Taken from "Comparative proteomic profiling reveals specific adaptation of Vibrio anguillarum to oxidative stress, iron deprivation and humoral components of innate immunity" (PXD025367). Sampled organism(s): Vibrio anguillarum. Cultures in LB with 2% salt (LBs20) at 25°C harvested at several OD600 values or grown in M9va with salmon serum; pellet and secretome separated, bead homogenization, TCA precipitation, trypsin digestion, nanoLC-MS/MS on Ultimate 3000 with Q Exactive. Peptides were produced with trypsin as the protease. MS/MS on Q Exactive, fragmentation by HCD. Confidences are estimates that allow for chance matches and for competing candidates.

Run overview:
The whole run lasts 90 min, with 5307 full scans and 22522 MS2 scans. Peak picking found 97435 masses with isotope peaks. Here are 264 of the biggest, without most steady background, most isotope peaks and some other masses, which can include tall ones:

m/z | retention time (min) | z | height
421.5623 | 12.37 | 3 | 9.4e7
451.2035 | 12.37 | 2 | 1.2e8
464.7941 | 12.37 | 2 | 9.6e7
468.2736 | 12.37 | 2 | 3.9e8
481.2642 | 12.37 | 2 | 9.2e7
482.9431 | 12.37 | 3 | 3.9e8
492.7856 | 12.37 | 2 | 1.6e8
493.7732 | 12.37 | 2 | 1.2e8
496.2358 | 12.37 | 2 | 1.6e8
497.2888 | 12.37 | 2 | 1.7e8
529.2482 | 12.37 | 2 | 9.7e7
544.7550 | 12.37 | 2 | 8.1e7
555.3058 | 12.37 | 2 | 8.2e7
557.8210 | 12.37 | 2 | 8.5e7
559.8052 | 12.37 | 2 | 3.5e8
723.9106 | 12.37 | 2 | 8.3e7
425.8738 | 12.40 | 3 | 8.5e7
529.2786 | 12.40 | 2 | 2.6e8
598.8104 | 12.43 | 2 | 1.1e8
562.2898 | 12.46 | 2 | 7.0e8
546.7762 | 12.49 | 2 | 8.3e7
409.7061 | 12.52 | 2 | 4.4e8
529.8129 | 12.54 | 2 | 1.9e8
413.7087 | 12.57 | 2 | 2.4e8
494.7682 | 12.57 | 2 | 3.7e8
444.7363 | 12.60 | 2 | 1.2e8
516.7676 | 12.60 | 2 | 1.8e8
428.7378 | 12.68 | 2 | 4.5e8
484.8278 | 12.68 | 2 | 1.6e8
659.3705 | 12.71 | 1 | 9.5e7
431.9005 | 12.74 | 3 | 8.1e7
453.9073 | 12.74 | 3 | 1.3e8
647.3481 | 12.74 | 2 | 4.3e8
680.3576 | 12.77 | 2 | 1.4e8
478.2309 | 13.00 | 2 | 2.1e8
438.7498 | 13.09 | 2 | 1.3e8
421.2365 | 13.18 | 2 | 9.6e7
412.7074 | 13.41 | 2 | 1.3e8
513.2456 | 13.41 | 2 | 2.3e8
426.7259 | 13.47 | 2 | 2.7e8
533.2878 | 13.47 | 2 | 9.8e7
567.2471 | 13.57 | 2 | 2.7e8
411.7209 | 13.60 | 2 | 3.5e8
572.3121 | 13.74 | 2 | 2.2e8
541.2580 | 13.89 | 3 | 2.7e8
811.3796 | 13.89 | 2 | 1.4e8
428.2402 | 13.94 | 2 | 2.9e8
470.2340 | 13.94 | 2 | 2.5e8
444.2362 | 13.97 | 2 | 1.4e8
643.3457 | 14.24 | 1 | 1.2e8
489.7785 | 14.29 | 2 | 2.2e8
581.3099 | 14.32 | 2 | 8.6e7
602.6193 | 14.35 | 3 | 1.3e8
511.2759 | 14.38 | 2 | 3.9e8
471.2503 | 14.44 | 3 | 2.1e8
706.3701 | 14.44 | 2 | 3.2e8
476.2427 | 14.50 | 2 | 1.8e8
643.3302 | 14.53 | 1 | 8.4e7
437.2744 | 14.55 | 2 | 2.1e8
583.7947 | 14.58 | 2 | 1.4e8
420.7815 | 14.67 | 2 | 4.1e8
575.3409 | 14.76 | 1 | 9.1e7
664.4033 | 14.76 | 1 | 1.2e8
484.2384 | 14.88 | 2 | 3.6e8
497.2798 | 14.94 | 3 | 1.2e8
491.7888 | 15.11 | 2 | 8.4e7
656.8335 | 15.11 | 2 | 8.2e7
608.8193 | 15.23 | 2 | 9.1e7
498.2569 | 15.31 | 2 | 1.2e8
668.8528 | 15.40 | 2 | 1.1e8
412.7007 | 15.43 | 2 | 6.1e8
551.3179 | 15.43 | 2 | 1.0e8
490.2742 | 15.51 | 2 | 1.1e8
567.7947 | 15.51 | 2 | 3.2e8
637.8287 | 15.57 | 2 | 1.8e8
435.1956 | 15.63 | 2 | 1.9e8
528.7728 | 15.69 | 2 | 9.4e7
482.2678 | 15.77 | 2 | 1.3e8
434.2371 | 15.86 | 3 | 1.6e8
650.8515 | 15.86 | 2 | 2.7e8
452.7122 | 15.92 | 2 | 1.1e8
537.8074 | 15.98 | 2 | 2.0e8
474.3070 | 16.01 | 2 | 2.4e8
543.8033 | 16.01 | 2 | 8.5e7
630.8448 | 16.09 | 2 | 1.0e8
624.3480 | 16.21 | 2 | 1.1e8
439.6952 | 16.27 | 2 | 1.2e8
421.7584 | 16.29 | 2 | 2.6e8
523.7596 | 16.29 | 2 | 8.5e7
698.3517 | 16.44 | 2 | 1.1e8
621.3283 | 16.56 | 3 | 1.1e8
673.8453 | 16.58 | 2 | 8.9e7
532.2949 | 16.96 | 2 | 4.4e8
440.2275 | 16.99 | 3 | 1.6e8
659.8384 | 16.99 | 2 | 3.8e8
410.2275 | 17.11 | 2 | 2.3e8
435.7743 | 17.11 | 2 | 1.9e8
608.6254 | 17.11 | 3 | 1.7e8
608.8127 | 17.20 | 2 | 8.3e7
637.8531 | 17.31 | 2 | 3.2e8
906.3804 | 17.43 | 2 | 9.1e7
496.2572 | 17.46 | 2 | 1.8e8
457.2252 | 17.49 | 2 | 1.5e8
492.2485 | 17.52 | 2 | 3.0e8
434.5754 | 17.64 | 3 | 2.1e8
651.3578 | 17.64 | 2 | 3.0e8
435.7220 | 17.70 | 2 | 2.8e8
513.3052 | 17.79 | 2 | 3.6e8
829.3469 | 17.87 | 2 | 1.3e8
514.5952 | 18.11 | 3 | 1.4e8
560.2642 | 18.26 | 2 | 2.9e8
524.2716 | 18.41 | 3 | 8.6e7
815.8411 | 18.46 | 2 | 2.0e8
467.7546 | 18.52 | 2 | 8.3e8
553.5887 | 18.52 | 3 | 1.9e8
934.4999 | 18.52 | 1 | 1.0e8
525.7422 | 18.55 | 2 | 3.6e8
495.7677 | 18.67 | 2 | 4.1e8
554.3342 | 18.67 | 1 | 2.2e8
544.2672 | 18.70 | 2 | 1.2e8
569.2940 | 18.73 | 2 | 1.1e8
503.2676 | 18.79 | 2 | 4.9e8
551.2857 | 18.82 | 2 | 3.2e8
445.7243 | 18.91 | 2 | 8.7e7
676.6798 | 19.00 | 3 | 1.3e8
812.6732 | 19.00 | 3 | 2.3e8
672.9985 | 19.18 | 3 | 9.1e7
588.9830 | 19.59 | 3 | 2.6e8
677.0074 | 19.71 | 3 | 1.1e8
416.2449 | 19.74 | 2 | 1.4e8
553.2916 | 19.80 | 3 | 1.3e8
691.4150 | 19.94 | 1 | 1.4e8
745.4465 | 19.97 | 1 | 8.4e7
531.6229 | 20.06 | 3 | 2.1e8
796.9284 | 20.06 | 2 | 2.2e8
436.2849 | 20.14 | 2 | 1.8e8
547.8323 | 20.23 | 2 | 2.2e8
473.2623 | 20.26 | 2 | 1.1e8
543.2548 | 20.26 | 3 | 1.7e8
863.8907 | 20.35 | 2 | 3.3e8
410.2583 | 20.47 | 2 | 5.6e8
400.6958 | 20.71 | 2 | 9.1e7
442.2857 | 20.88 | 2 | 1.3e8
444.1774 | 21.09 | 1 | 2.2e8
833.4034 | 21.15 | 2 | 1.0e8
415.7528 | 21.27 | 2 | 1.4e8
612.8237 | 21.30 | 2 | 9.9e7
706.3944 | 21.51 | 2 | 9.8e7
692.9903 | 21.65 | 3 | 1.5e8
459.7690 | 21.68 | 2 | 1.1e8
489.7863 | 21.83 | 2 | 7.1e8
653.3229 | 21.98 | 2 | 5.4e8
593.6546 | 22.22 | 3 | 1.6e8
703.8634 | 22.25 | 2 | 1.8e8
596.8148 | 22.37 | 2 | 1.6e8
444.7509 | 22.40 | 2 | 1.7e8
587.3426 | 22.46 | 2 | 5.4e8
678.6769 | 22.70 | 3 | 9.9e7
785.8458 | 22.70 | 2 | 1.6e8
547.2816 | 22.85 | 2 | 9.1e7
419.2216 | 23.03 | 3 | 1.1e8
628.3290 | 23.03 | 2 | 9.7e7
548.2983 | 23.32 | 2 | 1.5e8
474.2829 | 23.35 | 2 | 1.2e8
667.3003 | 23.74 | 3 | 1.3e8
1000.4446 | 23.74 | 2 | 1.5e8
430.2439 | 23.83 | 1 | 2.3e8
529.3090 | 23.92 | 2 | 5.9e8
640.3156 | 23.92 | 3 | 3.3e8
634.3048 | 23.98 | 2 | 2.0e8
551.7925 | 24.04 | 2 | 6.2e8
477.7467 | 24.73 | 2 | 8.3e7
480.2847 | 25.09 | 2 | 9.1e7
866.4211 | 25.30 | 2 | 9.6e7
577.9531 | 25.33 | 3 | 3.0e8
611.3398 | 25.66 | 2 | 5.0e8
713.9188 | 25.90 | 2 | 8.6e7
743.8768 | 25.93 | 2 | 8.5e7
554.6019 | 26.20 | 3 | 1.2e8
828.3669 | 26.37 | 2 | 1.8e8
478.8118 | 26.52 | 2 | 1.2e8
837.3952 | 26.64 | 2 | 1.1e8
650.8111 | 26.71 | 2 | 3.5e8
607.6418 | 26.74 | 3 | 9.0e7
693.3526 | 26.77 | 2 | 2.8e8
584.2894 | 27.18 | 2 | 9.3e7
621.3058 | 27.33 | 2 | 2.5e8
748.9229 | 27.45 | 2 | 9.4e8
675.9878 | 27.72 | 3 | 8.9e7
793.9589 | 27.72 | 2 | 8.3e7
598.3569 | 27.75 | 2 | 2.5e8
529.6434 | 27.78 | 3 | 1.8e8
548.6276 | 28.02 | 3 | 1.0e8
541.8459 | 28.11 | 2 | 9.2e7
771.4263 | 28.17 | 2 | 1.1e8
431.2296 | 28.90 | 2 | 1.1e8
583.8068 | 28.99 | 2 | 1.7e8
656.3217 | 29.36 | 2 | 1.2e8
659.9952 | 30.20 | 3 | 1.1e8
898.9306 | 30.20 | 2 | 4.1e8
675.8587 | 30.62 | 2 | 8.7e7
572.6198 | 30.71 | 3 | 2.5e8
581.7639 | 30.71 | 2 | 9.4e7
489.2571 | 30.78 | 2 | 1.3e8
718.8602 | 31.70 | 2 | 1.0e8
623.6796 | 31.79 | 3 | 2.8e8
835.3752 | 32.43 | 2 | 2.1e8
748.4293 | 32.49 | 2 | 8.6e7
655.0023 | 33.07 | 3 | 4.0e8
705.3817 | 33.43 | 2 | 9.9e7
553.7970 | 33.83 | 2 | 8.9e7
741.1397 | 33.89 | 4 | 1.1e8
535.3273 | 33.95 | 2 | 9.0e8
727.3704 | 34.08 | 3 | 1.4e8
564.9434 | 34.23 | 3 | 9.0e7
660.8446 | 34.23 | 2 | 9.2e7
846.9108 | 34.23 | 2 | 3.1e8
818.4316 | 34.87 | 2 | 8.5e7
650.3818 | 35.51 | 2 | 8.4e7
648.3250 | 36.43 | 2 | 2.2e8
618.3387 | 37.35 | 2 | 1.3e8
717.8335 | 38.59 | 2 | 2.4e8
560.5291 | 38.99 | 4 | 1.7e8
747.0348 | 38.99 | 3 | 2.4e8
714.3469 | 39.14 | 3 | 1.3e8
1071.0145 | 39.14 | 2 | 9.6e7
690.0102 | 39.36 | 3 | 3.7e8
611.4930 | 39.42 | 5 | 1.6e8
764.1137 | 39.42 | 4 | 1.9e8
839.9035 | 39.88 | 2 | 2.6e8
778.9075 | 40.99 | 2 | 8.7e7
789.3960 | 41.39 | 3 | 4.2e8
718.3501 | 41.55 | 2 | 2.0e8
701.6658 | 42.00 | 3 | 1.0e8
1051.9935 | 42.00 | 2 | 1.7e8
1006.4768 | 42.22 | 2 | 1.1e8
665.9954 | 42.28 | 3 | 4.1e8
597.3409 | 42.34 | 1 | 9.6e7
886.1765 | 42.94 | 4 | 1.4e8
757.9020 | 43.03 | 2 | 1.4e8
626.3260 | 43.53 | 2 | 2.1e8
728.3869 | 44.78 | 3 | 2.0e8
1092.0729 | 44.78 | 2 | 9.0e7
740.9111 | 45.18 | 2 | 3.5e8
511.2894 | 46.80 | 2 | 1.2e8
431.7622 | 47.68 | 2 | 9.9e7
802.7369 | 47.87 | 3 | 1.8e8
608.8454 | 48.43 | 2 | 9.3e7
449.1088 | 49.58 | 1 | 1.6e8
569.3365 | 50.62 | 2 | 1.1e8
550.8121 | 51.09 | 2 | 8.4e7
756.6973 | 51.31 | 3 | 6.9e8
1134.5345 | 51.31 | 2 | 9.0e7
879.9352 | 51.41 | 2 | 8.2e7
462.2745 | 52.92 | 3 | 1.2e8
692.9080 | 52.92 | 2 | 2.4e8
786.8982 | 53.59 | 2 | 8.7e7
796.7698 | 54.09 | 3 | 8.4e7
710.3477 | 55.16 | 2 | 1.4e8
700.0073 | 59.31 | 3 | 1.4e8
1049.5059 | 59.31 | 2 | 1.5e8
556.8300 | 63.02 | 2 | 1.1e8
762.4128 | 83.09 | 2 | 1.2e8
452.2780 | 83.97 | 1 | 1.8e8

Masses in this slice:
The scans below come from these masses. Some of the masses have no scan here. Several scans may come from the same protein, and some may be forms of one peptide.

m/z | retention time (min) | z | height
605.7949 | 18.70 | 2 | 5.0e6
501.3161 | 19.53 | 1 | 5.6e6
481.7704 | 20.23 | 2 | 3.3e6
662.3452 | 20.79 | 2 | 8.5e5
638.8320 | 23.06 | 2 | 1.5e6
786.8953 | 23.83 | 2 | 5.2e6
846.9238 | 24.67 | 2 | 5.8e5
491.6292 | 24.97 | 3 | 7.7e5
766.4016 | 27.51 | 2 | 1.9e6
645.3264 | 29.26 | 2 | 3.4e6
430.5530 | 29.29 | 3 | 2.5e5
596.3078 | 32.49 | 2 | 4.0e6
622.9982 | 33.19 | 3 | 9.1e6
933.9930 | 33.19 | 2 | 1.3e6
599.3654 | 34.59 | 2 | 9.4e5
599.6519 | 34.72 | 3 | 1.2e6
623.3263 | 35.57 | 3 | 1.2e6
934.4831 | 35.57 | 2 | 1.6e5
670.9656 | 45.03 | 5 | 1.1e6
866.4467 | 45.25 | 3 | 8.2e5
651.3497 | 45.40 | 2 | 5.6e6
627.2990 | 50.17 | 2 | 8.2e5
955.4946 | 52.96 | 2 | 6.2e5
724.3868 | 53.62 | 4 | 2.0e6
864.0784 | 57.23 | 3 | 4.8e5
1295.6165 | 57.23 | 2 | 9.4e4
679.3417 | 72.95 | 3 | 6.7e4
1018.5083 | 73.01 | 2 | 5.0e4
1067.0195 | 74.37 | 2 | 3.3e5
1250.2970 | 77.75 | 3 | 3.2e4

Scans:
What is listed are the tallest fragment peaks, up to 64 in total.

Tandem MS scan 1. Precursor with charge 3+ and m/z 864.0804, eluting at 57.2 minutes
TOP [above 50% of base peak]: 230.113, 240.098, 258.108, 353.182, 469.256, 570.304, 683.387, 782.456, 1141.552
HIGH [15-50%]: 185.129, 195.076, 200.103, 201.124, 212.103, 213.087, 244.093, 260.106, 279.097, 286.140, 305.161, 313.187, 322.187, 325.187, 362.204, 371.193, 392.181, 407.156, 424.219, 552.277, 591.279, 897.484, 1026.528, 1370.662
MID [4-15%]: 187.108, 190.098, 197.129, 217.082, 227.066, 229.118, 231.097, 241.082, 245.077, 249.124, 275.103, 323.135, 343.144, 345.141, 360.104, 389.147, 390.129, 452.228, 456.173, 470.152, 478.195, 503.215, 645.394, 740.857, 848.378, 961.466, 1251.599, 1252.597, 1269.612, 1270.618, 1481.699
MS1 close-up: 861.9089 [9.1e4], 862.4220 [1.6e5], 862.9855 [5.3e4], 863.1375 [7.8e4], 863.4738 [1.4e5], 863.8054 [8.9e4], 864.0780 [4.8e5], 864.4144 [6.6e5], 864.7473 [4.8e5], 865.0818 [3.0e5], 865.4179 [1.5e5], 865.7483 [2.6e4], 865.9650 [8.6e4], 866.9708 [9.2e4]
Interpreted peaks:
322.187 y2+
469.256 y3+
570.304 y4+
683.387 y5+
782.456 y6+
897.484 y7+
1026.528 y8+
1141.552 y9+
1269.612 y10+
1370.662 y11+
258.108 b2+
371.193 b3+
848.378 b7+
961.466 b8+
305.161 y2-NH3+
452.228 y3-NH3+
1251.599 y10-H2O+
1481.699 y12-NH3+
740.857 y12-H2O++
240.098 b2-H2O+
241.082 b2-NH3+
353.182 b3-H2O+
424.219 b4-H2O+
552.277 b5-H2O+
230.113 a2+
185.129 internal-LA
200.103 internal-AQ
201.124 internal-DI-CO
217.082 internal-DE-CO
227.066 internal-DE-H2O
229.118 internal-DI
244.093 internal-QD
245.077 internal-DE
249.124 internal-TF
260.106 internal-MQ
279.097 internal-YD
313.187 internal-QLA
345.141 internal-TQD
360.104 internal-DED
392.181 internal-YDI
407.156 internal-QYD
478.195 internal-AQYD
1252.597 y10-H2O+ iso1
1270.618 y10+ iso1
Candidates, best first:
#1 EQLAQYDIMQTQDEDVLTFFR (prob. 99%)
From: Dihydroxy-acid dehydratase (ilvD, A0AAW4BMM8)

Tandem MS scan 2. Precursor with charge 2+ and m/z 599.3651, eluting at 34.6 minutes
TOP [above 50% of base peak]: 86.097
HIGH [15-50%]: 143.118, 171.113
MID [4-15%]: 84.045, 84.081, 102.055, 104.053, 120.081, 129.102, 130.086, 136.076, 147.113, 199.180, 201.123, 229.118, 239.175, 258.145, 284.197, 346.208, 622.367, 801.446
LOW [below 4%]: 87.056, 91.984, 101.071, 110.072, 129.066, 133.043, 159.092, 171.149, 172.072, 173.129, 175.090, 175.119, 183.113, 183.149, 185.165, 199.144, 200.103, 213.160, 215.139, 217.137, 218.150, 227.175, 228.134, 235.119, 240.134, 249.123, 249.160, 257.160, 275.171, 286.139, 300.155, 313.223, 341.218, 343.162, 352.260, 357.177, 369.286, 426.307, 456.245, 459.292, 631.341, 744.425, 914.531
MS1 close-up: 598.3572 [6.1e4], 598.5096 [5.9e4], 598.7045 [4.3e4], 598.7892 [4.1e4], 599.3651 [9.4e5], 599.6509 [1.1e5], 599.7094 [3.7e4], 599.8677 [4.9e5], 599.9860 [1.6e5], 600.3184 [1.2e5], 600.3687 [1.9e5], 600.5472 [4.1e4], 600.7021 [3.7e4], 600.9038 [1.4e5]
Interpreted peaks:
147.113 y1+
275.171 y2+
346.208 y3+
459.292 y4+
631.341 y6+
744.425 y7+
801.446 y8+
914.531 y9+
171.113 b2+
284.197 b3+
129.102 y1-H2O+
130.086 y1-NH3+
257.160 y2-H2O+
258.145 y2-NH3+
143.118 a2+
199.180 internal-II-CO
200.103 internal-AQ
201.123 internal-DI-CO
227.175 internal-II
228.134 internal-GLG
229.118 internal-DI
286.139 internal-LGD
300.155 internal-DIA
341.218 internal-GIIG
343.162 internal-GLGD
357.177 internal-GDIA
84.045 imm(Q-NH3)
84.081 imm(K-NH3)
86.097 imm(L/I)
101.071 imm(Q)
Candidates, best first:
#1 IGIIGLGDIAQK (prob. 99%)
From: Gfo/Idh/MocA family oxidoreductase (ERJ77_15055, A0AAW4BCZ8)

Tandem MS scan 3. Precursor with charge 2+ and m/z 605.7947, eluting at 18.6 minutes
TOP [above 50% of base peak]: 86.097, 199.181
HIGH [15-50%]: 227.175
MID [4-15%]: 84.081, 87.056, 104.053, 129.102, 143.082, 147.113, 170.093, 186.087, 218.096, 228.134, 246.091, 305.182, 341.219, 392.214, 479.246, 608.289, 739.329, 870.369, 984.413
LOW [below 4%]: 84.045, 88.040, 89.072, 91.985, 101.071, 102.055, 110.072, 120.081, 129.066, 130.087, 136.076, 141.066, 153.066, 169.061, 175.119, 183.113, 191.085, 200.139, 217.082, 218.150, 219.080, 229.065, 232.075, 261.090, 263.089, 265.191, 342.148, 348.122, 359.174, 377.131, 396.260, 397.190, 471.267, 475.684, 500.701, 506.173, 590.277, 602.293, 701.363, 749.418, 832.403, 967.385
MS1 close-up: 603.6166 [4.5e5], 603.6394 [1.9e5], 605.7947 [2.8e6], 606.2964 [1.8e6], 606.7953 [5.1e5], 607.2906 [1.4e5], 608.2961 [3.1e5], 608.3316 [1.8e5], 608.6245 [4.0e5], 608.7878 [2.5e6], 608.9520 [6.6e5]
Interpreted peaks:
147.113 y1+
218.150 y2+
305.182 y3+
392.214 y4+
479.246 y5+
608.289 y6+
739.329 y7+
870.369 y8+
984.413 y9+
227.175 b2+
341.219 b3+
129.102 y1-H2O+
130.087 y1-NH3+
200.139 y2-H2O+
590.277 y6-H2O+
967.385 y9-NH3+
199.181 a2+
217.082 internal-ES
218.096 internal-NM-CO
228.134 internal-LN
246.091 internal-NM
261.090 internal-ME
263.089 internal-MM
348.122 internal-MES
359.174 internal-LNM
377.131 internal-NMM
506.173 internal-NMME
84.045 imm(E-H2O)
84.081 imm(K-NH3)
86.097 imm(L/I)
87.056 imm(N)
102.055 imm(E)
104.053 imm(M)
Candidates, best first:
#1 LLNMMESSSAK (prob. 99%)
From: Heat-shock protein Hsp20 (EAY46_12235, A0ABR9Z5V0)

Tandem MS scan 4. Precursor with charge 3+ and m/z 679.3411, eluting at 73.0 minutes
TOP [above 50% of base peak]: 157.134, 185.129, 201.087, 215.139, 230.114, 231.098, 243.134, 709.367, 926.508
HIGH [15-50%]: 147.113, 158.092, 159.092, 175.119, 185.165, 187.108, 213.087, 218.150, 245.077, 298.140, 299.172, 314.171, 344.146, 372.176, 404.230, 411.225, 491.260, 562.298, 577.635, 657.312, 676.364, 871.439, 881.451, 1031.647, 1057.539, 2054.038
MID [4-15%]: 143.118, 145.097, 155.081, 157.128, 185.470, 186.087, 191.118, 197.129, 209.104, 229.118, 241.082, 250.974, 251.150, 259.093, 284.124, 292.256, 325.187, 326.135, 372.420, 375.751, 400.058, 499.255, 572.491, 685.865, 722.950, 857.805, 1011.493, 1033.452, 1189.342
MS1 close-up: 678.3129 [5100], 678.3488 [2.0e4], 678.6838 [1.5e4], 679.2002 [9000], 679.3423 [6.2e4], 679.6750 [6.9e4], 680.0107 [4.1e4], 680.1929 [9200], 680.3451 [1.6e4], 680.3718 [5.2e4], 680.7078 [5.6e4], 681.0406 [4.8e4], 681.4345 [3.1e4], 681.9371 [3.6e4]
Interpreted peaks:
147.113 y1+
218.150 y2+
404.230 y3+
491.260 y4+
562.298 y5+
709.367 y6+
881.451 y8+
245.077 b2+
344.146 b3+
657.312 b6+
326.135 b3-H2O+
299.172 internal-AIN
314.171 internal-IEA
159.092 imm(W)
Candidates, best first:
#1 EDVIEAINAAETAFASWAK (prob. 99%)
From: methylmalonate-semialdehyde dehydrogenase (CoA acylating) (mmsA, A0AAW4AZJ3)

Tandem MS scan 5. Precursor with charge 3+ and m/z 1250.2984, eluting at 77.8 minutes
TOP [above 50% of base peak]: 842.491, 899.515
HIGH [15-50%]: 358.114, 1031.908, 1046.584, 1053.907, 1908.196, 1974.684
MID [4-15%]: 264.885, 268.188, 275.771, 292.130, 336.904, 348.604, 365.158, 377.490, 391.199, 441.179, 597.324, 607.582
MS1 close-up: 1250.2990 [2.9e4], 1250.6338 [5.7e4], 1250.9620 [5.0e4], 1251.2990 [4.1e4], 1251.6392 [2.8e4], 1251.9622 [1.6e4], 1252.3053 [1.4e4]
Interpreted peaks:
842.491 y7+
899.515 y8+
1046.584 y9+
292.130 b3+
391.199 internal-VYQ
Candidates, best first:
#1 AGYFVGPTLIDYVSPEMTVYQEEIFGPVLC[+57.0215]VVR (prob. 60%)
From: methylmalonate-semialdehyde dehydrogenase (CoA acylating) (mmsA, A0AAW4AZJ3), if the peptide is right

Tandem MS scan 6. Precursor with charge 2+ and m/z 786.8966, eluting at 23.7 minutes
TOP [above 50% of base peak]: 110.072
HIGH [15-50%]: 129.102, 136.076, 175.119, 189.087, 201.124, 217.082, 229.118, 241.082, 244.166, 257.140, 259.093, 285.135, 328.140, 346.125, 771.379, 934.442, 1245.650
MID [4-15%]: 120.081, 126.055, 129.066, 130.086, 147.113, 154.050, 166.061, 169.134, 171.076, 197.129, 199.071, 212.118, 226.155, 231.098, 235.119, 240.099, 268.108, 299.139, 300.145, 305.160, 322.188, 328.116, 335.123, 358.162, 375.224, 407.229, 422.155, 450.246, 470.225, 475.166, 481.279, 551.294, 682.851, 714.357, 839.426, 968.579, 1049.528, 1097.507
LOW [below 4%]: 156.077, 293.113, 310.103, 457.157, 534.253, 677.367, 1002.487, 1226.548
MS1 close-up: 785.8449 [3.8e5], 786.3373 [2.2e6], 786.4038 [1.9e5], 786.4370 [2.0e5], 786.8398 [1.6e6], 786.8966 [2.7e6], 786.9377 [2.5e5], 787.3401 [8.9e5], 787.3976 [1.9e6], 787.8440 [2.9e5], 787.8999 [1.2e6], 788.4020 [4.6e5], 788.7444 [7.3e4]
Interpreted peaks:
147.113 y1+
375.224 y3+
968.579 y9+
229.118 b2+
358.162 b3+
129.102 y1-H2O+
130.086 y1-NH3+
201.124 a2+
Candidates, best first:
#1 VEEC[+57.0215]SPALQAIVEK (prob. 20%)
#2 KFEEFFHREFR via the M+1 peak (prob. 20%)
From: 2-oxoadipate dioxygenase/decarboxylase (PL14_07965, A0ABD4QTN4), if the peptide is right
Probably co-isolated: SEEQYYGYTGAFR (2+, m/z 785.85): y1+ 175.119, b2+ 217.082, y2+ 322.188, b3+ 346.125, y4+ 450.246, y5+ 551.294, y6+ 714.357, y7+ 771.379, y8+ 934.442, y9+ 1097.507

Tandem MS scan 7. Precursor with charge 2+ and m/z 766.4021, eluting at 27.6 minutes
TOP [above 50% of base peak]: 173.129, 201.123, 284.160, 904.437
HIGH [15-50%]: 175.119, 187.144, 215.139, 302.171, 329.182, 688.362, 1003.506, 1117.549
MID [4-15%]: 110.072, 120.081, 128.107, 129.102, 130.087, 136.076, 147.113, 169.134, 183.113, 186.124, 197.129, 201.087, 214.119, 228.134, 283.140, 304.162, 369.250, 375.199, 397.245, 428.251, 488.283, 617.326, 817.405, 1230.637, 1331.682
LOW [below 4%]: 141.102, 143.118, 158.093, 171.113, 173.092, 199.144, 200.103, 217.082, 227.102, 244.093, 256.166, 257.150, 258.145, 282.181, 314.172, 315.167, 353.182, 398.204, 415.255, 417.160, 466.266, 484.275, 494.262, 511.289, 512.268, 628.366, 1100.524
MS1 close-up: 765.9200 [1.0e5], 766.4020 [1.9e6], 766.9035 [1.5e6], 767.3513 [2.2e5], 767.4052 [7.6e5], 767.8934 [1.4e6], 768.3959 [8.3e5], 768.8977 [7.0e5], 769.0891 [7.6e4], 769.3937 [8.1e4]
Interpreted peaks:
175.119 y1+
304.162 y2+
375.199 y3+
488.283 y4+
617.326 y5+
688.362 y6+
817.405 y7+
904.437 y8+
1003.506 y9+
1117.549 y10+
1230.637 y11+
1331.682 y12+
201.123 b2+
302.171 b3+
415.255 b4+
628.366 b6+
158.093 y1-NH3+
1100.524 y10-NH3+
183.113 b2-H2O+
284.160 b3-H2O+
397.245 b4-H2O+
511.289 b5-H2O+
512.268 b5-NH3+
173.129 a2+
173.092 internal-EA-CO
186.124 internal-NV-CO
187.144 internal-IT-CO
197.129 internal-IT-H2O
201.087 internal-EA
214.119 internal-NV
215.139 internal-IT
217.082 internal-SE
228.134 internal-LN
314.172 internal-AEL
329.182 internal-TLN
417.160 internal-SEAE
428.251 internal-TLNV
Candidates, best first:
#1 SITLNVSEAELAER (prob. 99%)
From: Dihydroxy-acid dehydratase (ilvD, A0AAW4BMM8)

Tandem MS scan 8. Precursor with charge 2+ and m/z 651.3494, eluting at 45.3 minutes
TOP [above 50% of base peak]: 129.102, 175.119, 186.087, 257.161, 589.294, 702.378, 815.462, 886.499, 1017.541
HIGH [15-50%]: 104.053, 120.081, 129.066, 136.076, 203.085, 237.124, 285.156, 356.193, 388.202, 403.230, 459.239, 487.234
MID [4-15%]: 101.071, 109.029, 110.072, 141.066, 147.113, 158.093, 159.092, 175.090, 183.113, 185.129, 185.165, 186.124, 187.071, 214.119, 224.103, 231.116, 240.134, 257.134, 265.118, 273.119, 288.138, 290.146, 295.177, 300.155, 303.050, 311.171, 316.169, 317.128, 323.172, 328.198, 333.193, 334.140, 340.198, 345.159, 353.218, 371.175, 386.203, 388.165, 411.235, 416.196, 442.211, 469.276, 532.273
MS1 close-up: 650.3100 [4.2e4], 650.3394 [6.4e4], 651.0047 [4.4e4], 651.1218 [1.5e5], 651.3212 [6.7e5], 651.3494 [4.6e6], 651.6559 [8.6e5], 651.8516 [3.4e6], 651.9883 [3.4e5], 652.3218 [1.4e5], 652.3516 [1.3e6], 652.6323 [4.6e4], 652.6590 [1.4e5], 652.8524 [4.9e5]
Interpreted peaks:
175.119 y1+
290.146 y2+
403.230 y3+
532.273 y4+
589.294 y5+
702.378 y6+
815.462 y7+
886.499 y8+
1017.541 y9+
129.066 b2+
186.087 b3+
285.156 b4+
416.196 b5+
487.234 b6+
273.119 y2-NH3+
386.203 y3-NH3+
101.071 a2+
158.093 a3+
257.161 a4+
388.202 a5+
459.239 a6+
175.090 internal-MA-CO
185.129 internal-AI
187.071 internal-GE
203.085 internal-MA
214.119 internal-GGV
231.116 internal-VM
288.138 internal-GVM
300.155 internal-LGE
316.169 internal-MAI
345.159 internal-GGVM
104.053 imm(M)
Candidates, best first:
#1 AGGVMAILGELDR (prob. 99%)
From: Dihydroxy-acid dehydratase (ilvD, A0AAW4BMM8)

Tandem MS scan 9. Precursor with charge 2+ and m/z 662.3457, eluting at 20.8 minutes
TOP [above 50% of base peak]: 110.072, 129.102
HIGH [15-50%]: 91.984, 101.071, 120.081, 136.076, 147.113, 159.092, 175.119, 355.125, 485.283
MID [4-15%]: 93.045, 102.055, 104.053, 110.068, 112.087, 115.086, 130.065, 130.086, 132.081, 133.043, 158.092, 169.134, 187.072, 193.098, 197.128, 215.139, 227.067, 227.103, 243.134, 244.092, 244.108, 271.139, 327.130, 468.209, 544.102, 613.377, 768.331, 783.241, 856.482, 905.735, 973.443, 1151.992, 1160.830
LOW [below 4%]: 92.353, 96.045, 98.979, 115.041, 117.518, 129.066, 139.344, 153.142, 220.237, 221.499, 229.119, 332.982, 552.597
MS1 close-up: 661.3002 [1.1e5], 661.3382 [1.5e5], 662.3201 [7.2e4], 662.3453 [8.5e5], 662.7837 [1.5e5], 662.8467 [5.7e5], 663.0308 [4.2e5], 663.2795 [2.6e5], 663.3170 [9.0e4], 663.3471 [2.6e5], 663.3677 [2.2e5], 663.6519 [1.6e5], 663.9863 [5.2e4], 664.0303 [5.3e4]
Interpreted peaks:
175.119 y1+
485.283 y4+
613.377 y5+
856.482 y7+
227.067 b2+
355.125 b3+
468.209 b4+
158.092 y1-NH3+
327.130 a3+
101.071 imm(Q)
112.087 imm(R-NH3)
159.092 imm(W)
Candidates, best first:
#1 [-17.0265]-QDQLGWKPVNR (prob. 99%)
From: Dihydroxy-acid dehydratase (ilvD, A0AAW4BMM8)

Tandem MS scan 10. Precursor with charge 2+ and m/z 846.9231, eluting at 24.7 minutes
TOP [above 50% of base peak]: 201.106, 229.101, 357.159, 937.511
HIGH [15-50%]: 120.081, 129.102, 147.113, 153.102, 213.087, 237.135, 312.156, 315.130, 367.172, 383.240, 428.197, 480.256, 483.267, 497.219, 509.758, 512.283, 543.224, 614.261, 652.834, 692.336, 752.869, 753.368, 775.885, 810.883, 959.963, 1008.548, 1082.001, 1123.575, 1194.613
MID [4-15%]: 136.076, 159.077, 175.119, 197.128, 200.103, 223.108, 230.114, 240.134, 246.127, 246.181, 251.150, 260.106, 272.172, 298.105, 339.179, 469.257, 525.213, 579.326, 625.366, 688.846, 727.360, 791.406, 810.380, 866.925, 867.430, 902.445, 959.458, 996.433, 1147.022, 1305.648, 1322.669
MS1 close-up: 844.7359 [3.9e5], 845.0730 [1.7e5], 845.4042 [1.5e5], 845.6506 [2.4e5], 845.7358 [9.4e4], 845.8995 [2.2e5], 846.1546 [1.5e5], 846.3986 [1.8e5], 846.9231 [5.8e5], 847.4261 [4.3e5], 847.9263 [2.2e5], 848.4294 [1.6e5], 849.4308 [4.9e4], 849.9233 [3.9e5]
Interpreted peaks: no assignments
Candidates, best first: unassigned

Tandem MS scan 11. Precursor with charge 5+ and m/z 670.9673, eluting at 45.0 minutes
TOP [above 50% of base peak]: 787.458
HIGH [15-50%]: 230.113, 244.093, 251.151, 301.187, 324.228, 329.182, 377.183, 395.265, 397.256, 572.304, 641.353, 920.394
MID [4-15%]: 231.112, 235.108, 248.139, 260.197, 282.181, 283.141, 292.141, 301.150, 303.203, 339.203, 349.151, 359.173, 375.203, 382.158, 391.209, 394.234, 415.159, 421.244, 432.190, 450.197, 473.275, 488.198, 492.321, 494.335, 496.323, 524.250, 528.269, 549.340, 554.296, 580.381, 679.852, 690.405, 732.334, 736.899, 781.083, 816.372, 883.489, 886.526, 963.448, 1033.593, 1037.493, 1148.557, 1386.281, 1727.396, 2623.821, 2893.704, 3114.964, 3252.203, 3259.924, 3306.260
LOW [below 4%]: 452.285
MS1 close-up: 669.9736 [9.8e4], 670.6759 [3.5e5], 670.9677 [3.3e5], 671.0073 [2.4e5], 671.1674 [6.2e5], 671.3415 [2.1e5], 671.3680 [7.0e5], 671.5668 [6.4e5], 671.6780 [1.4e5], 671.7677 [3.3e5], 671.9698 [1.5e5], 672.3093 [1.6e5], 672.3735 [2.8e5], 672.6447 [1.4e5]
Interpreted peaks:
260.197 y2+
397.256 y3+
496.323 y4+
690.405 y6+
787.458 y7+
394.234 y7++
886.526 y8+
1033.593 y9+
230.113 b3+
329.182 b4+
572.304 b6+
816.372 b8+
963.448 b9+
1148.557 b11+
679.852 b13++
554.296 b6-H2O+
301.187 a4+
235.108 internal-SF
251.151 internal-HL
283.141 internal-VNS-H2O
292.141 internal-PGH
301.150 internal-VNS
324.228 internal-PII
349.151 internal-NSF
359.173 internal-FTQ-H2O
375.203 internal-QFV
377.183 internal-FTQ
391.209 internal-VPGH
395.265 internal-PIIA
450.197 internal-NSFT
488.198 internal-KDED
494.335 internal-PIIAV
524.250 internal-FTQF
528.269 internal-PGHVH
641.353 internal-PGHVHL
Candidates, best first:
#1 ATGVKDEDFGKPIIAVVNSFTQFVPGHVHLK (prob. 90%)
From: Dihydroxy-acid dehydratase (ilvD, A0AAW4BMM8)

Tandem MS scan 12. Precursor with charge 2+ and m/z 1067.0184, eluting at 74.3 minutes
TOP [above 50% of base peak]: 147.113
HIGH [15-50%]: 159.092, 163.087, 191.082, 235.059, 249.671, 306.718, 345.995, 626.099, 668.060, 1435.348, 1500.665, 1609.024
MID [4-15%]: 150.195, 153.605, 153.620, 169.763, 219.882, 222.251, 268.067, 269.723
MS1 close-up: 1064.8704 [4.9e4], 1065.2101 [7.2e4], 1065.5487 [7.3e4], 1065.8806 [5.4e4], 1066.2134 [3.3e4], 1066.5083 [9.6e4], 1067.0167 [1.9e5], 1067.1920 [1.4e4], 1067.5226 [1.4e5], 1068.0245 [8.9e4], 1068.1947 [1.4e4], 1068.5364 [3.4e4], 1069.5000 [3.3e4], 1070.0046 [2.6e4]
Interpreted peaks: no assignments
Candidates, best first: unknown

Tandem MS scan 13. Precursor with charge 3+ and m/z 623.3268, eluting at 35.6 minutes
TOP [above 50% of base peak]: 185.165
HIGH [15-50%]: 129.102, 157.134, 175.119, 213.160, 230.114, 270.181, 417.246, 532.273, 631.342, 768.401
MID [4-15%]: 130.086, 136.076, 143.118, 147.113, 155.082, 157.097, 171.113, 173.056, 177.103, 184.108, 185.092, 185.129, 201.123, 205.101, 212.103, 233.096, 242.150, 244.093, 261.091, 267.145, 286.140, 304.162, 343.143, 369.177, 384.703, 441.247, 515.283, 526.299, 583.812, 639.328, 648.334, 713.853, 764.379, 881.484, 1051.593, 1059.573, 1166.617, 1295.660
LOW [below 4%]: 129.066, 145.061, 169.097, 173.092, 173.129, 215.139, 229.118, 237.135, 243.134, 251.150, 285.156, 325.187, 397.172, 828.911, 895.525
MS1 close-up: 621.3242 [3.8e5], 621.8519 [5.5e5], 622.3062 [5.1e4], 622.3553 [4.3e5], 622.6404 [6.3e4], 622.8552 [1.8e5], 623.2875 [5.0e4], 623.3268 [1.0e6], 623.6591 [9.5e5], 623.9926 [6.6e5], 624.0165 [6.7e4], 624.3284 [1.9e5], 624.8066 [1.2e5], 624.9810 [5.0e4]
Interpreted peaks:
175.119 y1+
304.162 y2+
417.246 y3+
532.273 y4+
631.342 y5+
768.401 y6+
384.703 y6++
881.484 y7+
441.247 y7++
1051.593 y9+
526.299 y9++
1166.617 y10+
583.812 y10++
1295.660 y11+
648.334 y11++
713.853 y12++
764.379 y13++
213.160 b2+
270.181 b3+
639.328 y11-H2O++
185.165 a2+
129.066 internal-GA
143.118 internal-LG-CO
145.061 internal-N[+0.9840]G-CO
155.082 internal-AT-H2O
171.113 internal-LG
173.056 internal-N[+0.9840]G
173.092 internal-AT
201.123 internal-DL-CO
205.101 internal-TM-CO
212.103 internal-GAT-H2O
215.139 internal-LE-CO
229.118 internal-DL
230.114 internal-GAT
233.096 internal-TM
237.135 internal-HV
242.150 internal-LGA
243.134 internal-LE
251.150 internal-LH
261.091 internal-ME
286.140 internal-N[+0.9840]GL
Candidates, best first:
#1 VLGATMEN[+0.9840]GLLHVDLER (prob. 99%)
From: Heat-shock protein Hsp20 (EAY46_12235, A0ABR9Z5V0)

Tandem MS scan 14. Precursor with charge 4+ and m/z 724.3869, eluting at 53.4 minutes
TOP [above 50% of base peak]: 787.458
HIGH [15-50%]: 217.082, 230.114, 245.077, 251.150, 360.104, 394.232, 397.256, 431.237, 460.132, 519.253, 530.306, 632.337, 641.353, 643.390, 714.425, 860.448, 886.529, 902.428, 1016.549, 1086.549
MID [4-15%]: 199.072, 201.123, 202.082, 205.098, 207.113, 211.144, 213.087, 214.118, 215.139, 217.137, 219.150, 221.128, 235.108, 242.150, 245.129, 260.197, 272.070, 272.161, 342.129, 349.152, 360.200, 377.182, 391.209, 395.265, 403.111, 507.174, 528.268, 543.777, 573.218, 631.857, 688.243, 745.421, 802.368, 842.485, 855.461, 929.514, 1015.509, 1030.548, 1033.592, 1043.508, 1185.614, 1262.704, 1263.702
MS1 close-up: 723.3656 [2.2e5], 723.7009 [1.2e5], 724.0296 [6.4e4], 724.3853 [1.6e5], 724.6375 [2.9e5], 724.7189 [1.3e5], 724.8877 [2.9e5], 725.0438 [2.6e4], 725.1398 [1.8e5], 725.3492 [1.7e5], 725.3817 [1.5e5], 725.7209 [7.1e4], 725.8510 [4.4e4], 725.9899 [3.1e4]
Against scan 11, the neutral mass is about 456.28 Da lighter. Recurring here: that scan's y2+, y3+, y7+, y7++, y8+ and y9+. Moved by the same mass: that scan's b9+ to 507.174 (b4+ here).
Interpreted peaks:
260.197 y2+
397.256 y3+
787.458 y7+
394.232 y7++
886.529 y8+
1033.592 y9+
1262.704 y11+
631.857 y11++
855.461 y15++
245.077 b2+
360.104 b3+
507.174 b4+
902.428 b8+
1015.509 b9+
1086.549 b10+
543.777 b10++
1185.614 b11+
217.082 a2+
349.152 internal-NSF
377.182 internal-FTQ
391.209 internal-VPGH
395.265 internal-PIIA
528.268 internal-PGHVH
641.353 internal-PGHVHL
1263.702 y11+ iso1
Candidates, best first:
#1 DEDFGKPIIAVVNSFTQFVPGHVHLK (prob. 99%)
From: Dihydroxy-acid dehydratase (ilvD, A0AAW4BMM8)

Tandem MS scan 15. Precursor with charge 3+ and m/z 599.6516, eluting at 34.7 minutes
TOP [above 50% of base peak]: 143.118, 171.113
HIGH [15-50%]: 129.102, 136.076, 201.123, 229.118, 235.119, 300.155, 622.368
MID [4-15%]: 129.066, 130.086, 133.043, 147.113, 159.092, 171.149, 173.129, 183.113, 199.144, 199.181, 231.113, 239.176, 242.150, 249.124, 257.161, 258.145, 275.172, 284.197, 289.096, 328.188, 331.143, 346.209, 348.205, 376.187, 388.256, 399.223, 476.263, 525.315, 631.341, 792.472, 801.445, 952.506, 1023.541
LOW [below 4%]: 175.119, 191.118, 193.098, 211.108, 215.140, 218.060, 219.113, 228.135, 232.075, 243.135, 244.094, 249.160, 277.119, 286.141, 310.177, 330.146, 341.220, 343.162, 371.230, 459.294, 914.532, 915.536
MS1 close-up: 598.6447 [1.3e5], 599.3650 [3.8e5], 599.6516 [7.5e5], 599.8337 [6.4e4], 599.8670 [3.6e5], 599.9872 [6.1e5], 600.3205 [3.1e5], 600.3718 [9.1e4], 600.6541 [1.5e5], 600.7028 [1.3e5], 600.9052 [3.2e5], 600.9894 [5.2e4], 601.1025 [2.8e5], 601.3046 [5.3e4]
Interpreted peaks:
147.113 y1+
275.172 y2+
388.256 y3+
525.315 y4+
622.368 y5+
792.472 y7+
952.506 y8+
1023.541 y9+
171.113 b2+
300.155 b3+
399.223 b4+
129.102 y1-H2O+
130.086 y1-NH3+
257.161 y2-H2O+
258.145 y2-NH3+
371.230 y3-NH3+
143.118 a2+
171.149 internal-VV-CO
191.118 internal-FA-CO
199.144 internal-VV
201.123 internal-EV-CO
211.108 internal-EV-H2O
215.140 internal-LE-CO
218.060 internal-C[+57.0215]G
219.113 internal-FA
229.118 internal-EV
232.075 internal-AC[+57.0215]
235.119 internal-PH
242.150 internal-LQ
243.135 internal-LE
249.124 internal-EF-CO
277.119 internal-EF
289.096 internal-AC[+57.0215]G
310.177 internal-EVV-H2O
328.188 internal-EVV
331.143 internal-C[+57.0215]GI
348.205 internal-IPH
376.187 internal-VEF
476.263 internal-PHLQ
133.043 imm(C(cam))
Candidates, best first:
#1 GLEVVEFAC[+57.0215]GIPHLQK (prob. 99%)
From: methylmalonate-semialdehyde dehydrogenase (CoA acylating) (mmsA, A0AAW4AZJ3)
Probably co-isolated: IGIIGLGDIAQK (2+, m/z 599.37): b3+ 284.197, y3+ 346.209, y4+ 459.294, y6+ 631.341, y8+ 801.445, y9+ 914.532

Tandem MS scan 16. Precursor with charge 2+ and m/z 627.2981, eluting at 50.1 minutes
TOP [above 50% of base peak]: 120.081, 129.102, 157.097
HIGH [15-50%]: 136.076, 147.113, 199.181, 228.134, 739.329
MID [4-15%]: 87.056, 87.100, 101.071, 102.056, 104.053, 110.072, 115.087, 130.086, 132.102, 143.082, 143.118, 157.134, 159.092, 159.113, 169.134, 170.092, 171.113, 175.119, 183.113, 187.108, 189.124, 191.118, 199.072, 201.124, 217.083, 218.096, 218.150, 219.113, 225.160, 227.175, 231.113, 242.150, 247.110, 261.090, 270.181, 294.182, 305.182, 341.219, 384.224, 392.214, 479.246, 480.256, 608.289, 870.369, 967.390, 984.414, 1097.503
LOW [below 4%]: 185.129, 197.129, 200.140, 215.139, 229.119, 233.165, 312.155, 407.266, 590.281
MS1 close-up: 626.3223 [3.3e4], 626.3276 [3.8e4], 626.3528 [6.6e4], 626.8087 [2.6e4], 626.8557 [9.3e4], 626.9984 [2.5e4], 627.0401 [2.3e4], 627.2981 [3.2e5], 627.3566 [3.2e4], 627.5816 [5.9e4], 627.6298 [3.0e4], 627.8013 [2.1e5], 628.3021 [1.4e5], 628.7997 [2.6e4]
Relative to scan 3, the neutral mass is about 43.01 Da heavier. Shared peaks include that scan's y2+, y3+, y4+, y5+, y6+, y7+, y8+ and y9+. Shifted by that mass: scan 3's b2+ to 270.181, b3+ to 384.224.
Interpreted peaks:
147.113 y1+
218.150 y2+
305.182 y3+
392.214 y4+
479.246 y5+
608.289 y6+
739.329 y7+
870.369 y8+
984.414 y9+
1097.503 y10+
157.097 b1+
270.181 b2+
384.224 b3+
130.086 y1-NH3+
200.140 y2-H2O+
201.124 y2-NH3+
590.281 y6-H2O+
967.390 y9-NH3+
129.102 a1+
199.072 internal-ES-H2O
217.083 internal-ES
228.134 internal-LN
261.090 internal-ME
87.056 imm(N)
102.056 imm(E)
104.053 imm(M)
Candidates, best first:
#1 [+43.0058]-LLNMMESSSAK (prob. 90%)
From: Heat-shock protein Hsp20 (EAY46_12235, A0ABR9Z5V0)

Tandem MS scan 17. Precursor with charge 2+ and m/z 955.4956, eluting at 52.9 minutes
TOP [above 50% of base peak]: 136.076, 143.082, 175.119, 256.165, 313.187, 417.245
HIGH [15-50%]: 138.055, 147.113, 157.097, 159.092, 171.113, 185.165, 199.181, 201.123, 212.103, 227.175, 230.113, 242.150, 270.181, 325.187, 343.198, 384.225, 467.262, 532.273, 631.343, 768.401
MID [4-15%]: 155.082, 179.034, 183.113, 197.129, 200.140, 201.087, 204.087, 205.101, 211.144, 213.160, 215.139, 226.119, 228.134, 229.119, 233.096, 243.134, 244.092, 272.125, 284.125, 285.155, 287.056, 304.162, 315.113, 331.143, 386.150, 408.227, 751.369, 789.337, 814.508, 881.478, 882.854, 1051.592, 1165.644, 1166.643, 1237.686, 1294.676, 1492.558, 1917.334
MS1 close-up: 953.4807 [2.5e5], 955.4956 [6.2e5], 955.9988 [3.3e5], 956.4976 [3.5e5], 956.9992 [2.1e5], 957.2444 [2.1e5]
Against scan 13, this peptide measures about 42.02 Da heavier. Recurring here: scan 13's y1+, y2+, y3+, y4+, y5+, y6+, y7+ and y9+.
Interpreted peaks:
175.119 y1+
304.162 y2+
417.245 y3+
532.273 y4+
631.343 y5+
768.401 y6+
881.478 y7+
1051.592 y9+
1165.644 y10+
1294.676 y11+
143.082 b1+
256.165 b2+
313.187 b3+
384.225 b4+
751.369 y6-NH3+
467.262 b5-H2O+
171.113 internal-LG
199.181 internal-LL-CO
201.123 internal-DL-CO
205.101 internal-TM-CO
212.103 internal-GAT-H2O
215.139 internal-LE-CO
227.175 internal-LL
229.119 internal-DL
230.113 internal-GAT
233.096 internal-TM
242.150 internal-LGA
243.134 internal-LE
244.092 internal-EN
285.155 internal-NGL
343.198 internal-LGAT
1166.643 y10+ iso1
Candidates, best first:
#1 [+43.0058]-VLGATMENGLLHVDLER (prob. 90%)
From: Heat-shock protein Hsp20 (EAY46_12235, A0ABR9Z5V0)

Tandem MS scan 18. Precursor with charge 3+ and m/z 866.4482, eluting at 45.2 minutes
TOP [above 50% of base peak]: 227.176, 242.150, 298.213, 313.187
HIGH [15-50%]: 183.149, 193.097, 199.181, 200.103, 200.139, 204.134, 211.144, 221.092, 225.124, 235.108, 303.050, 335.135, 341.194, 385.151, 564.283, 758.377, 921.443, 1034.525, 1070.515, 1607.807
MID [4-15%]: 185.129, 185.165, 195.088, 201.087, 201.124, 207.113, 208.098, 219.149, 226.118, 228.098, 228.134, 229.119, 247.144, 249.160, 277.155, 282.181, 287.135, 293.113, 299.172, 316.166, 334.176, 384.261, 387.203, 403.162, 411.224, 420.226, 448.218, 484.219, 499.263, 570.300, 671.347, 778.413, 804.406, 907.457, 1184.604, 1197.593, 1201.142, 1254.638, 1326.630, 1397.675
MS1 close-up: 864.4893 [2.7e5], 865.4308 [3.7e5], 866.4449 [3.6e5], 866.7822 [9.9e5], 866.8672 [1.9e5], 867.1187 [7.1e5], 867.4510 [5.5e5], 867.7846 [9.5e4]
Interpreted peaks:
204.134 y2+
341.194 y3+
499.263 y5+
570.300 y6+
671.347 y7+
758.377 y8+
921.443 y9+
1034.525 y10+
1197.593 y11+
1326.630 y12+
1397.675 y13+
1607.807 y15+
804.406 y15++
242.150 b2+
313.187 b3+
225.124 b2-NH3+
282.181 internal-PIA
299.172 internal-QAV
316.166 internal-VSF-H2O
334.176 internal-VSF
411.224 internal-PIAE
Candidates, best first:
#1 IQAVSFVGSTPIAEYIYSTASAHGK (prob. 99%)
From: methylmalonate-semialdehyde dehydrogenase (CoA acylating) (mmsA, A0AAW4AZJ3)

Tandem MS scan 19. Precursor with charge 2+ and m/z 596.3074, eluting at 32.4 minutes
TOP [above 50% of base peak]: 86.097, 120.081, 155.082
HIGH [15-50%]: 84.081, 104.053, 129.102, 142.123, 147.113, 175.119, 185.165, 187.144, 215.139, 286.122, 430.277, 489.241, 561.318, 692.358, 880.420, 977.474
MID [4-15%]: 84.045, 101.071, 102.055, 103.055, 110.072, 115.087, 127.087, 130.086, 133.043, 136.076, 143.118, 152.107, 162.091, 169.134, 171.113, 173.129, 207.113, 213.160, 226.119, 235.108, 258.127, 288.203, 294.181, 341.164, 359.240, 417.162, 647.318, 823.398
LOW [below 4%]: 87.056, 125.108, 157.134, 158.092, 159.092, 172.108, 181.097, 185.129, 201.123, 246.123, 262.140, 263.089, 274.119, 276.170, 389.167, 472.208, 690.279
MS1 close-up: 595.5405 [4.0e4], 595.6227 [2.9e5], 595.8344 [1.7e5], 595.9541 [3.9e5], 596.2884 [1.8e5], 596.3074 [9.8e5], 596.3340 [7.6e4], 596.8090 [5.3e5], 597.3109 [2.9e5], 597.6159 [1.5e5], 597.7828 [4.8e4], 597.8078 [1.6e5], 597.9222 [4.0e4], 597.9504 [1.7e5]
Interpreted peaks:
175.119 y1+
288.203 y2+
359.240 y3+
430.277 y4+
561.318 y5+
692.358 y6+
823.398 y7+
880.420 y8+
977.474 y9+
489.241 y9++
215.139 b2+
158.092 y1-NH3+
294.181 b3-H2O+
187.144 a2+
127.087 internal-PG-CO
155.082 internal-PG
157.134 internal-AL-CO
185.129 internal-AL
263.089 internal-MM
286.122 internal-PGM
417.162 internal-PGMM
86.097 imm(L/I)
104.053 imm(M)
Candidates, best first:
#1 ITPGMMMAALR (prob. 99%)
From: Dihydroxy-acid dehydratase (ilvD, A0AAW4BMM8)

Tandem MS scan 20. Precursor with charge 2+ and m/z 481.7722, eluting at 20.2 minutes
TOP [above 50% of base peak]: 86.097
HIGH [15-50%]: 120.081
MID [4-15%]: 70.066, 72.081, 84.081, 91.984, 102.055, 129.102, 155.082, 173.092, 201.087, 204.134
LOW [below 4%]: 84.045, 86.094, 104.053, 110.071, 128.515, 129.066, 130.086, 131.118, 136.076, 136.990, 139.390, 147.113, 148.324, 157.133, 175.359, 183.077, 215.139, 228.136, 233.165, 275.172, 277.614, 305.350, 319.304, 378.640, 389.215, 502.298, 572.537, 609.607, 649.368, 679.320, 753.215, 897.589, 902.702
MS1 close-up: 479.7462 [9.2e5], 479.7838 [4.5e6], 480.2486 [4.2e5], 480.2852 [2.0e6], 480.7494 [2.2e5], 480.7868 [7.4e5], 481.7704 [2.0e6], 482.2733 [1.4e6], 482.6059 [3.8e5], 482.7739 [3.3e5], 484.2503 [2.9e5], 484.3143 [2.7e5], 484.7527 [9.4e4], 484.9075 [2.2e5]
Interpreted peaks:
147.113 y1+
204.134 y2+
275.172 y3+
389.215 y4+
502.298 y5+
649.368 y6+
201.087 b2+
129.102 y1-H2O+
130.086 y1-NH3+
183.077 b2-H2O+
102.055 a1+
173.092 a2+
129.066 internal-AG
228.136 internal-IN
84.045 imm(E-H2O)
84.081 imm(K-NH3)
86.097 imm(L/I)
120.081 imm(F)
Candidates, best first:
#1 EALFINAGK (prob. 99%)
From: Dihydroxy-acid dehydratase (ilvD, A0AAW4BMM8)

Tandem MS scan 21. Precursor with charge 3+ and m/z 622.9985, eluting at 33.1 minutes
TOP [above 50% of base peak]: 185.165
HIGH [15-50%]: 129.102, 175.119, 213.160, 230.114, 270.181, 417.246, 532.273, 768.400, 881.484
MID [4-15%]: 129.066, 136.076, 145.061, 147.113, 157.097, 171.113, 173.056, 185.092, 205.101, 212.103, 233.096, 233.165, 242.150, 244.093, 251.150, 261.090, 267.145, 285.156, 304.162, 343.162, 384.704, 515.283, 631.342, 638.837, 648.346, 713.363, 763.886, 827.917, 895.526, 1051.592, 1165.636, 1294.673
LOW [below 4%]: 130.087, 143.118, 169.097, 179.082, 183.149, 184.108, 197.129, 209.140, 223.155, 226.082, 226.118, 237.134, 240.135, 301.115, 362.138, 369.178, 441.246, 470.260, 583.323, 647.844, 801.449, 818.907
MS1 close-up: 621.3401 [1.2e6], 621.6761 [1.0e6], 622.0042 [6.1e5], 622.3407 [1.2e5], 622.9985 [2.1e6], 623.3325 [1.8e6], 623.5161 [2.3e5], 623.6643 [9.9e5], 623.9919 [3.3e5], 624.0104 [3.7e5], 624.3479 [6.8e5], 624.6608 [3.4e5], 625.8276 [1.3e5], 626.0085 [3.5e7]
Compared with scan 13, the neutral mass is about 0.98 Da lighter. Recurring here: scan 13's y3+, y4+, y5+, y6+, y6++, y7+, y7++ and y9+. Shifted by that mass, divided by the ion's charge: that scan's y10+ to 1165.636, y10++ to 583.323, y11+ to 1294.673, y11++ to 647.844, y12++ to 713.363.
Interpreted peaks:
175.119 y1+
304.162 y2+
417.246 y3+
532.273 y4+
631.342 y5+
768.400 y6+
384.704 y6++
881.484 y7+
441.246 y7++
1051.592 y9+
1165.636 y10+
583.323 y10++
1294.673 y11+
647.844 y11++
713.363 y12++
763.886 y13++
827.917 y15++
213.160 b2+
270.181 b3+
638.837 y11-H2O++
818.907 y15-H2O++
185.165 a2+
129.066 internal-GA
143.118 internal-LG-CO
171.113 internal-LG
205.101 internal-TM-CO
209.140 internal-HV-CO
212.103 internal-GAT-H2O
223.155 internal-LH-CO
230.114 internal-GAT
233.096 internal-TM
237.134 internal-HV
242.150 internal-LGA
251.150 internal-LH
261.090 internal-ME
285.156 internal-NGL
362.138 internal-TME
648.346 y11++ iso1
Candidates, best first:
#1 VLGATMENGLLHVDLER (prob. 99%)
From: Heat-shock protein Hsp20 (EAY46_12235, A0ABR9Z5V0)
Probably co-isolated: DGAGDVAFIKPLAVPAAEK (3+, m/z 623.68): y1+ 147.113, b2+ 173.056, b3+ 244.093, b4+ 301.115, y5+ 515.283, y9+ 895.526

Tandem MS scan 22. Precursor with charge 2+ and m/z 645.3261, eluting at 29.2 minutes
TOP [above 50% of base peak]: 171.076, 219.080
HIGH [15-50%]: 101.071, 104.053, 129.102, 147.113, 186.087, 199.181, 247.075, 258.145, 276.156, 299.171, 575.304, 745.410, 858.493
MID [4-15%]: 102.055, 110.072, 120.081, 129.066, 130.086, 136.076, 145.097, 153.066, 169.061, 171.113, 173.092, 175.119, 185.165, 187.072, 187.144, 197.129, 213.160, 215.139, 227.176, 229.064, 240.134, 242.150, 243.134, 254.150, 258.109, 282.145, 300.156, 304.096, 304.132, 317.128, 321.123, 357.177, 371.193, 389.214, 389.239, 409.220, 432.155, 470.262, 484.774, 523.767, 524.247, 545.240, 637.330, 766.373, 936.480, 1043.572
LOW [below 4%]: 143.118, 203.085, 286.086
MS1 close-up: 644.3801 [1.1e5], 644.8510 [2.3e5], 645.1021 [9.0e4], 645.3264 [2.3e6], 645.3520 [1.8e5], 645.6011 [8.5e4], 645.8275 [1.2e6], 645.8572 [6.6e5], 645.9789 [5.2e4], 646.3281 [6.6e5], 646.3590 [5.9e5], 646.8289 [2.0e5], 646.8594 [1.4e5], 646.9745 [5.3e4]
Interpreted peaks:
147.113 y1+
276.156 y2+
389.239 y3+
575.304 y5+
745.410 y7+
858.493 y8+
1043.572 y10+
247.075 b2+
304.096 b3+
432.155 b4+
545.240 b5+
129.102 y1-H2O+
130.086 y1-NH3+
258.145 y2-H2O+
484.774 y9-H2O++
229.064 b2-H2O+
286.086 b3-H2O+
219.080 a2+
129.066 internal-AG
143.118 internal-VA-CO
169.061 internal-GE-H2O
171.113 internal-VA
185.165 internal-LV-CO
186.087 internal-GQ
187.072 internal-GE
213.160 internal-LV
215.139 internal-EI-CO
242.150 internal-QL
243.134 internal-EI
258.109 internal-AGE
282.145 internal-GEI-H2O
299.171 internal-GQL
300.156 internal-GEI
317.128 internal-MGQ
357.177 internal-VAGE
371.193 internal-AGEI
101.071 imm(Q)
102.055 imm(E)
104.053 imm(M)
Candidates, best first:
#1 DMGQLVAGEIEK (prob. 99%)
From: Dihydroxy-acid dehydratase (ilvD, A0AAW4BMM8)

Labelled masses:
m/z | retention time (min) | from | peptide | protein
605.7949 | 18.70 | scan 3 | LLNMMESSSAK | Heat-shock protein Hsp20 (A0ABR9Z5V0)
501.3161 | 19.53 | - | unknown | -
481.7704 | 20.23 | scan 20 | EALFINAGK | ilvD
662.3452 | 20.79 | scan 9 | [-17.0265]-QDQLGWKPVNR | ilvD
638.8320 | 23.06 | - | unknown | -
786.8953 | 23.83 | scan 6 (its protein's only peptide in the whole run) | VEEC[+57.0215]SPALQAIVEK (only a guess) | 2-oxoadipate dioxygenase/decarboxylase (A0ABD4QTN4), if the peptide is right (rests on one peptide)
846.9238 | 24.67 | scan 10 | unknown | -
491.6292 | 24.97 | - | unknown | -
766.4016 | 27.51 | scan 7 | SITLNVSEAELAER | ilvD
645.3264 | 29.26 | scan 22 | DMGQLVAGEIEK | ilvD
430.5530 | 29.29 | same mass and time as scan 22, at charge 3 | DMGQLVAGEIEK | ilvD
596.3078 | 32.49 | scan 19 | ITPGMMMAALR | ilvD
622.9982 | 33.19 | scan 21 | VLGATMENGLLHVDLER | Heat-shock protein Hsp20 (A0ABR9Z5V0)
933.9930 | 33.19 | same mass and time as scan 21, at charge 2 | VLGATMENGLLHVDLER | Heat-shock protein Hsp20 (A0ABR9Z5V0)
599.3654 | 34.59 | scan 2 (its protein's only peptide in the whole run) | IGIIGLGDIAQK | Gfo/Idh/MocA family oxidoreductase (A0AAW4BCZ8) (rests on one peptide)
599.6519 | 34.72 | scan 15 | GLEVVEFAC[+57.0215]GIPHLQK | mmsA
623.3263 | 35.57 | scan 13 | VLGATMEN[+0.9840]GLLHVDLER | Heat-shock protein Hsp20 (A0ABR9Z5V0)
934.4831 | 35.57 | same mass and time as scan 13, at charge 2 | VLGATMEN[+0.9840]GLLHVDLER | Heat-shock protein Hsp20 (A0ABR9Z5V0)
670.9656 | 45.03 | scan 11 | ATGVKDEDFGKPIIAVVNSFTQFVPGHVHLK | ilvD
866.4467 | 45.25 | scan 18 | IQAVSFVGSTPIAEYIYSTASAHGK | mmsA
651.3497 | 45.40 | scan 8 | AGGVMAILGELDR | ilvD
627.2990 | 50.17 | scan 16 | [+43.0058]-LLNMMESSSAK | Heat-shock protein Hsp20 (A0ABR9Z5V0)
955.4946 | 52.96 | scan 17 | [+43.0058]-VLGATMENGLLHVDLER | Heat-shock protein Hsp20 (A0ABR9Z5V0)
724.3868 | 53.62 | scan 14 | DEDFGKPIIAVVNSFTQFVPGHVHLK | ilvD
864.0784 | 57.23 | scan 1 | EQLAQYDIMQTQDEDVLTFFR | ilvD
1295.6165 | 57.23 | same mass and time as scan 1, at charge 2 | EQLAQYDIMQTQDEDVLTFFR | ilvD
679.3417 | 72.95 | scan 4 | EDVIEAINAAETAFASWAK | mmsA
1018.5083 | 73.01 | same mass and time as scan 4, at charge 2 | EDVIEAINAAETAFASWAK | mmsA
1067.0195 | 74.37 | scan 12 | unknown | -
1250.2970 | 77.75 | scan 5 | AGYFVGPTLIDYVSPEMTVYQEEIFGPVLC[+57.0215]VVR (uncertain) | mmsA, if the peptide is right

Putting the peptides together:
- Scans 1, 7, 8, 9, 11, 14, 19, 20 and 22: 9 peptides of Dihydroxy-acid dehydratase (ilvD, A0AAW4BMM8). These scans cover residues 24-66, 125-135, 229-237, 329-341, 359-379, 555-568 and 572-582 of its 613 residues.
- Scans 3, 13, 16, 17 and 21: 2 peptides of Heat-shock protein Hsp20 (EAY46_12235, A0ABR9Z5V0). These scans cover residues 19-29 and 107-123 of its 145 residues.
- Scans 4, 15 and 18: 3 peptides of methylmalonate-semialdehyde dehydrogenase (CoA acylating) (mmsA, A0AAW4AZJ3). These scans cover residues 41-59, 105-120 and 218-242 of its 503 residues. Scan 5 may belong here too.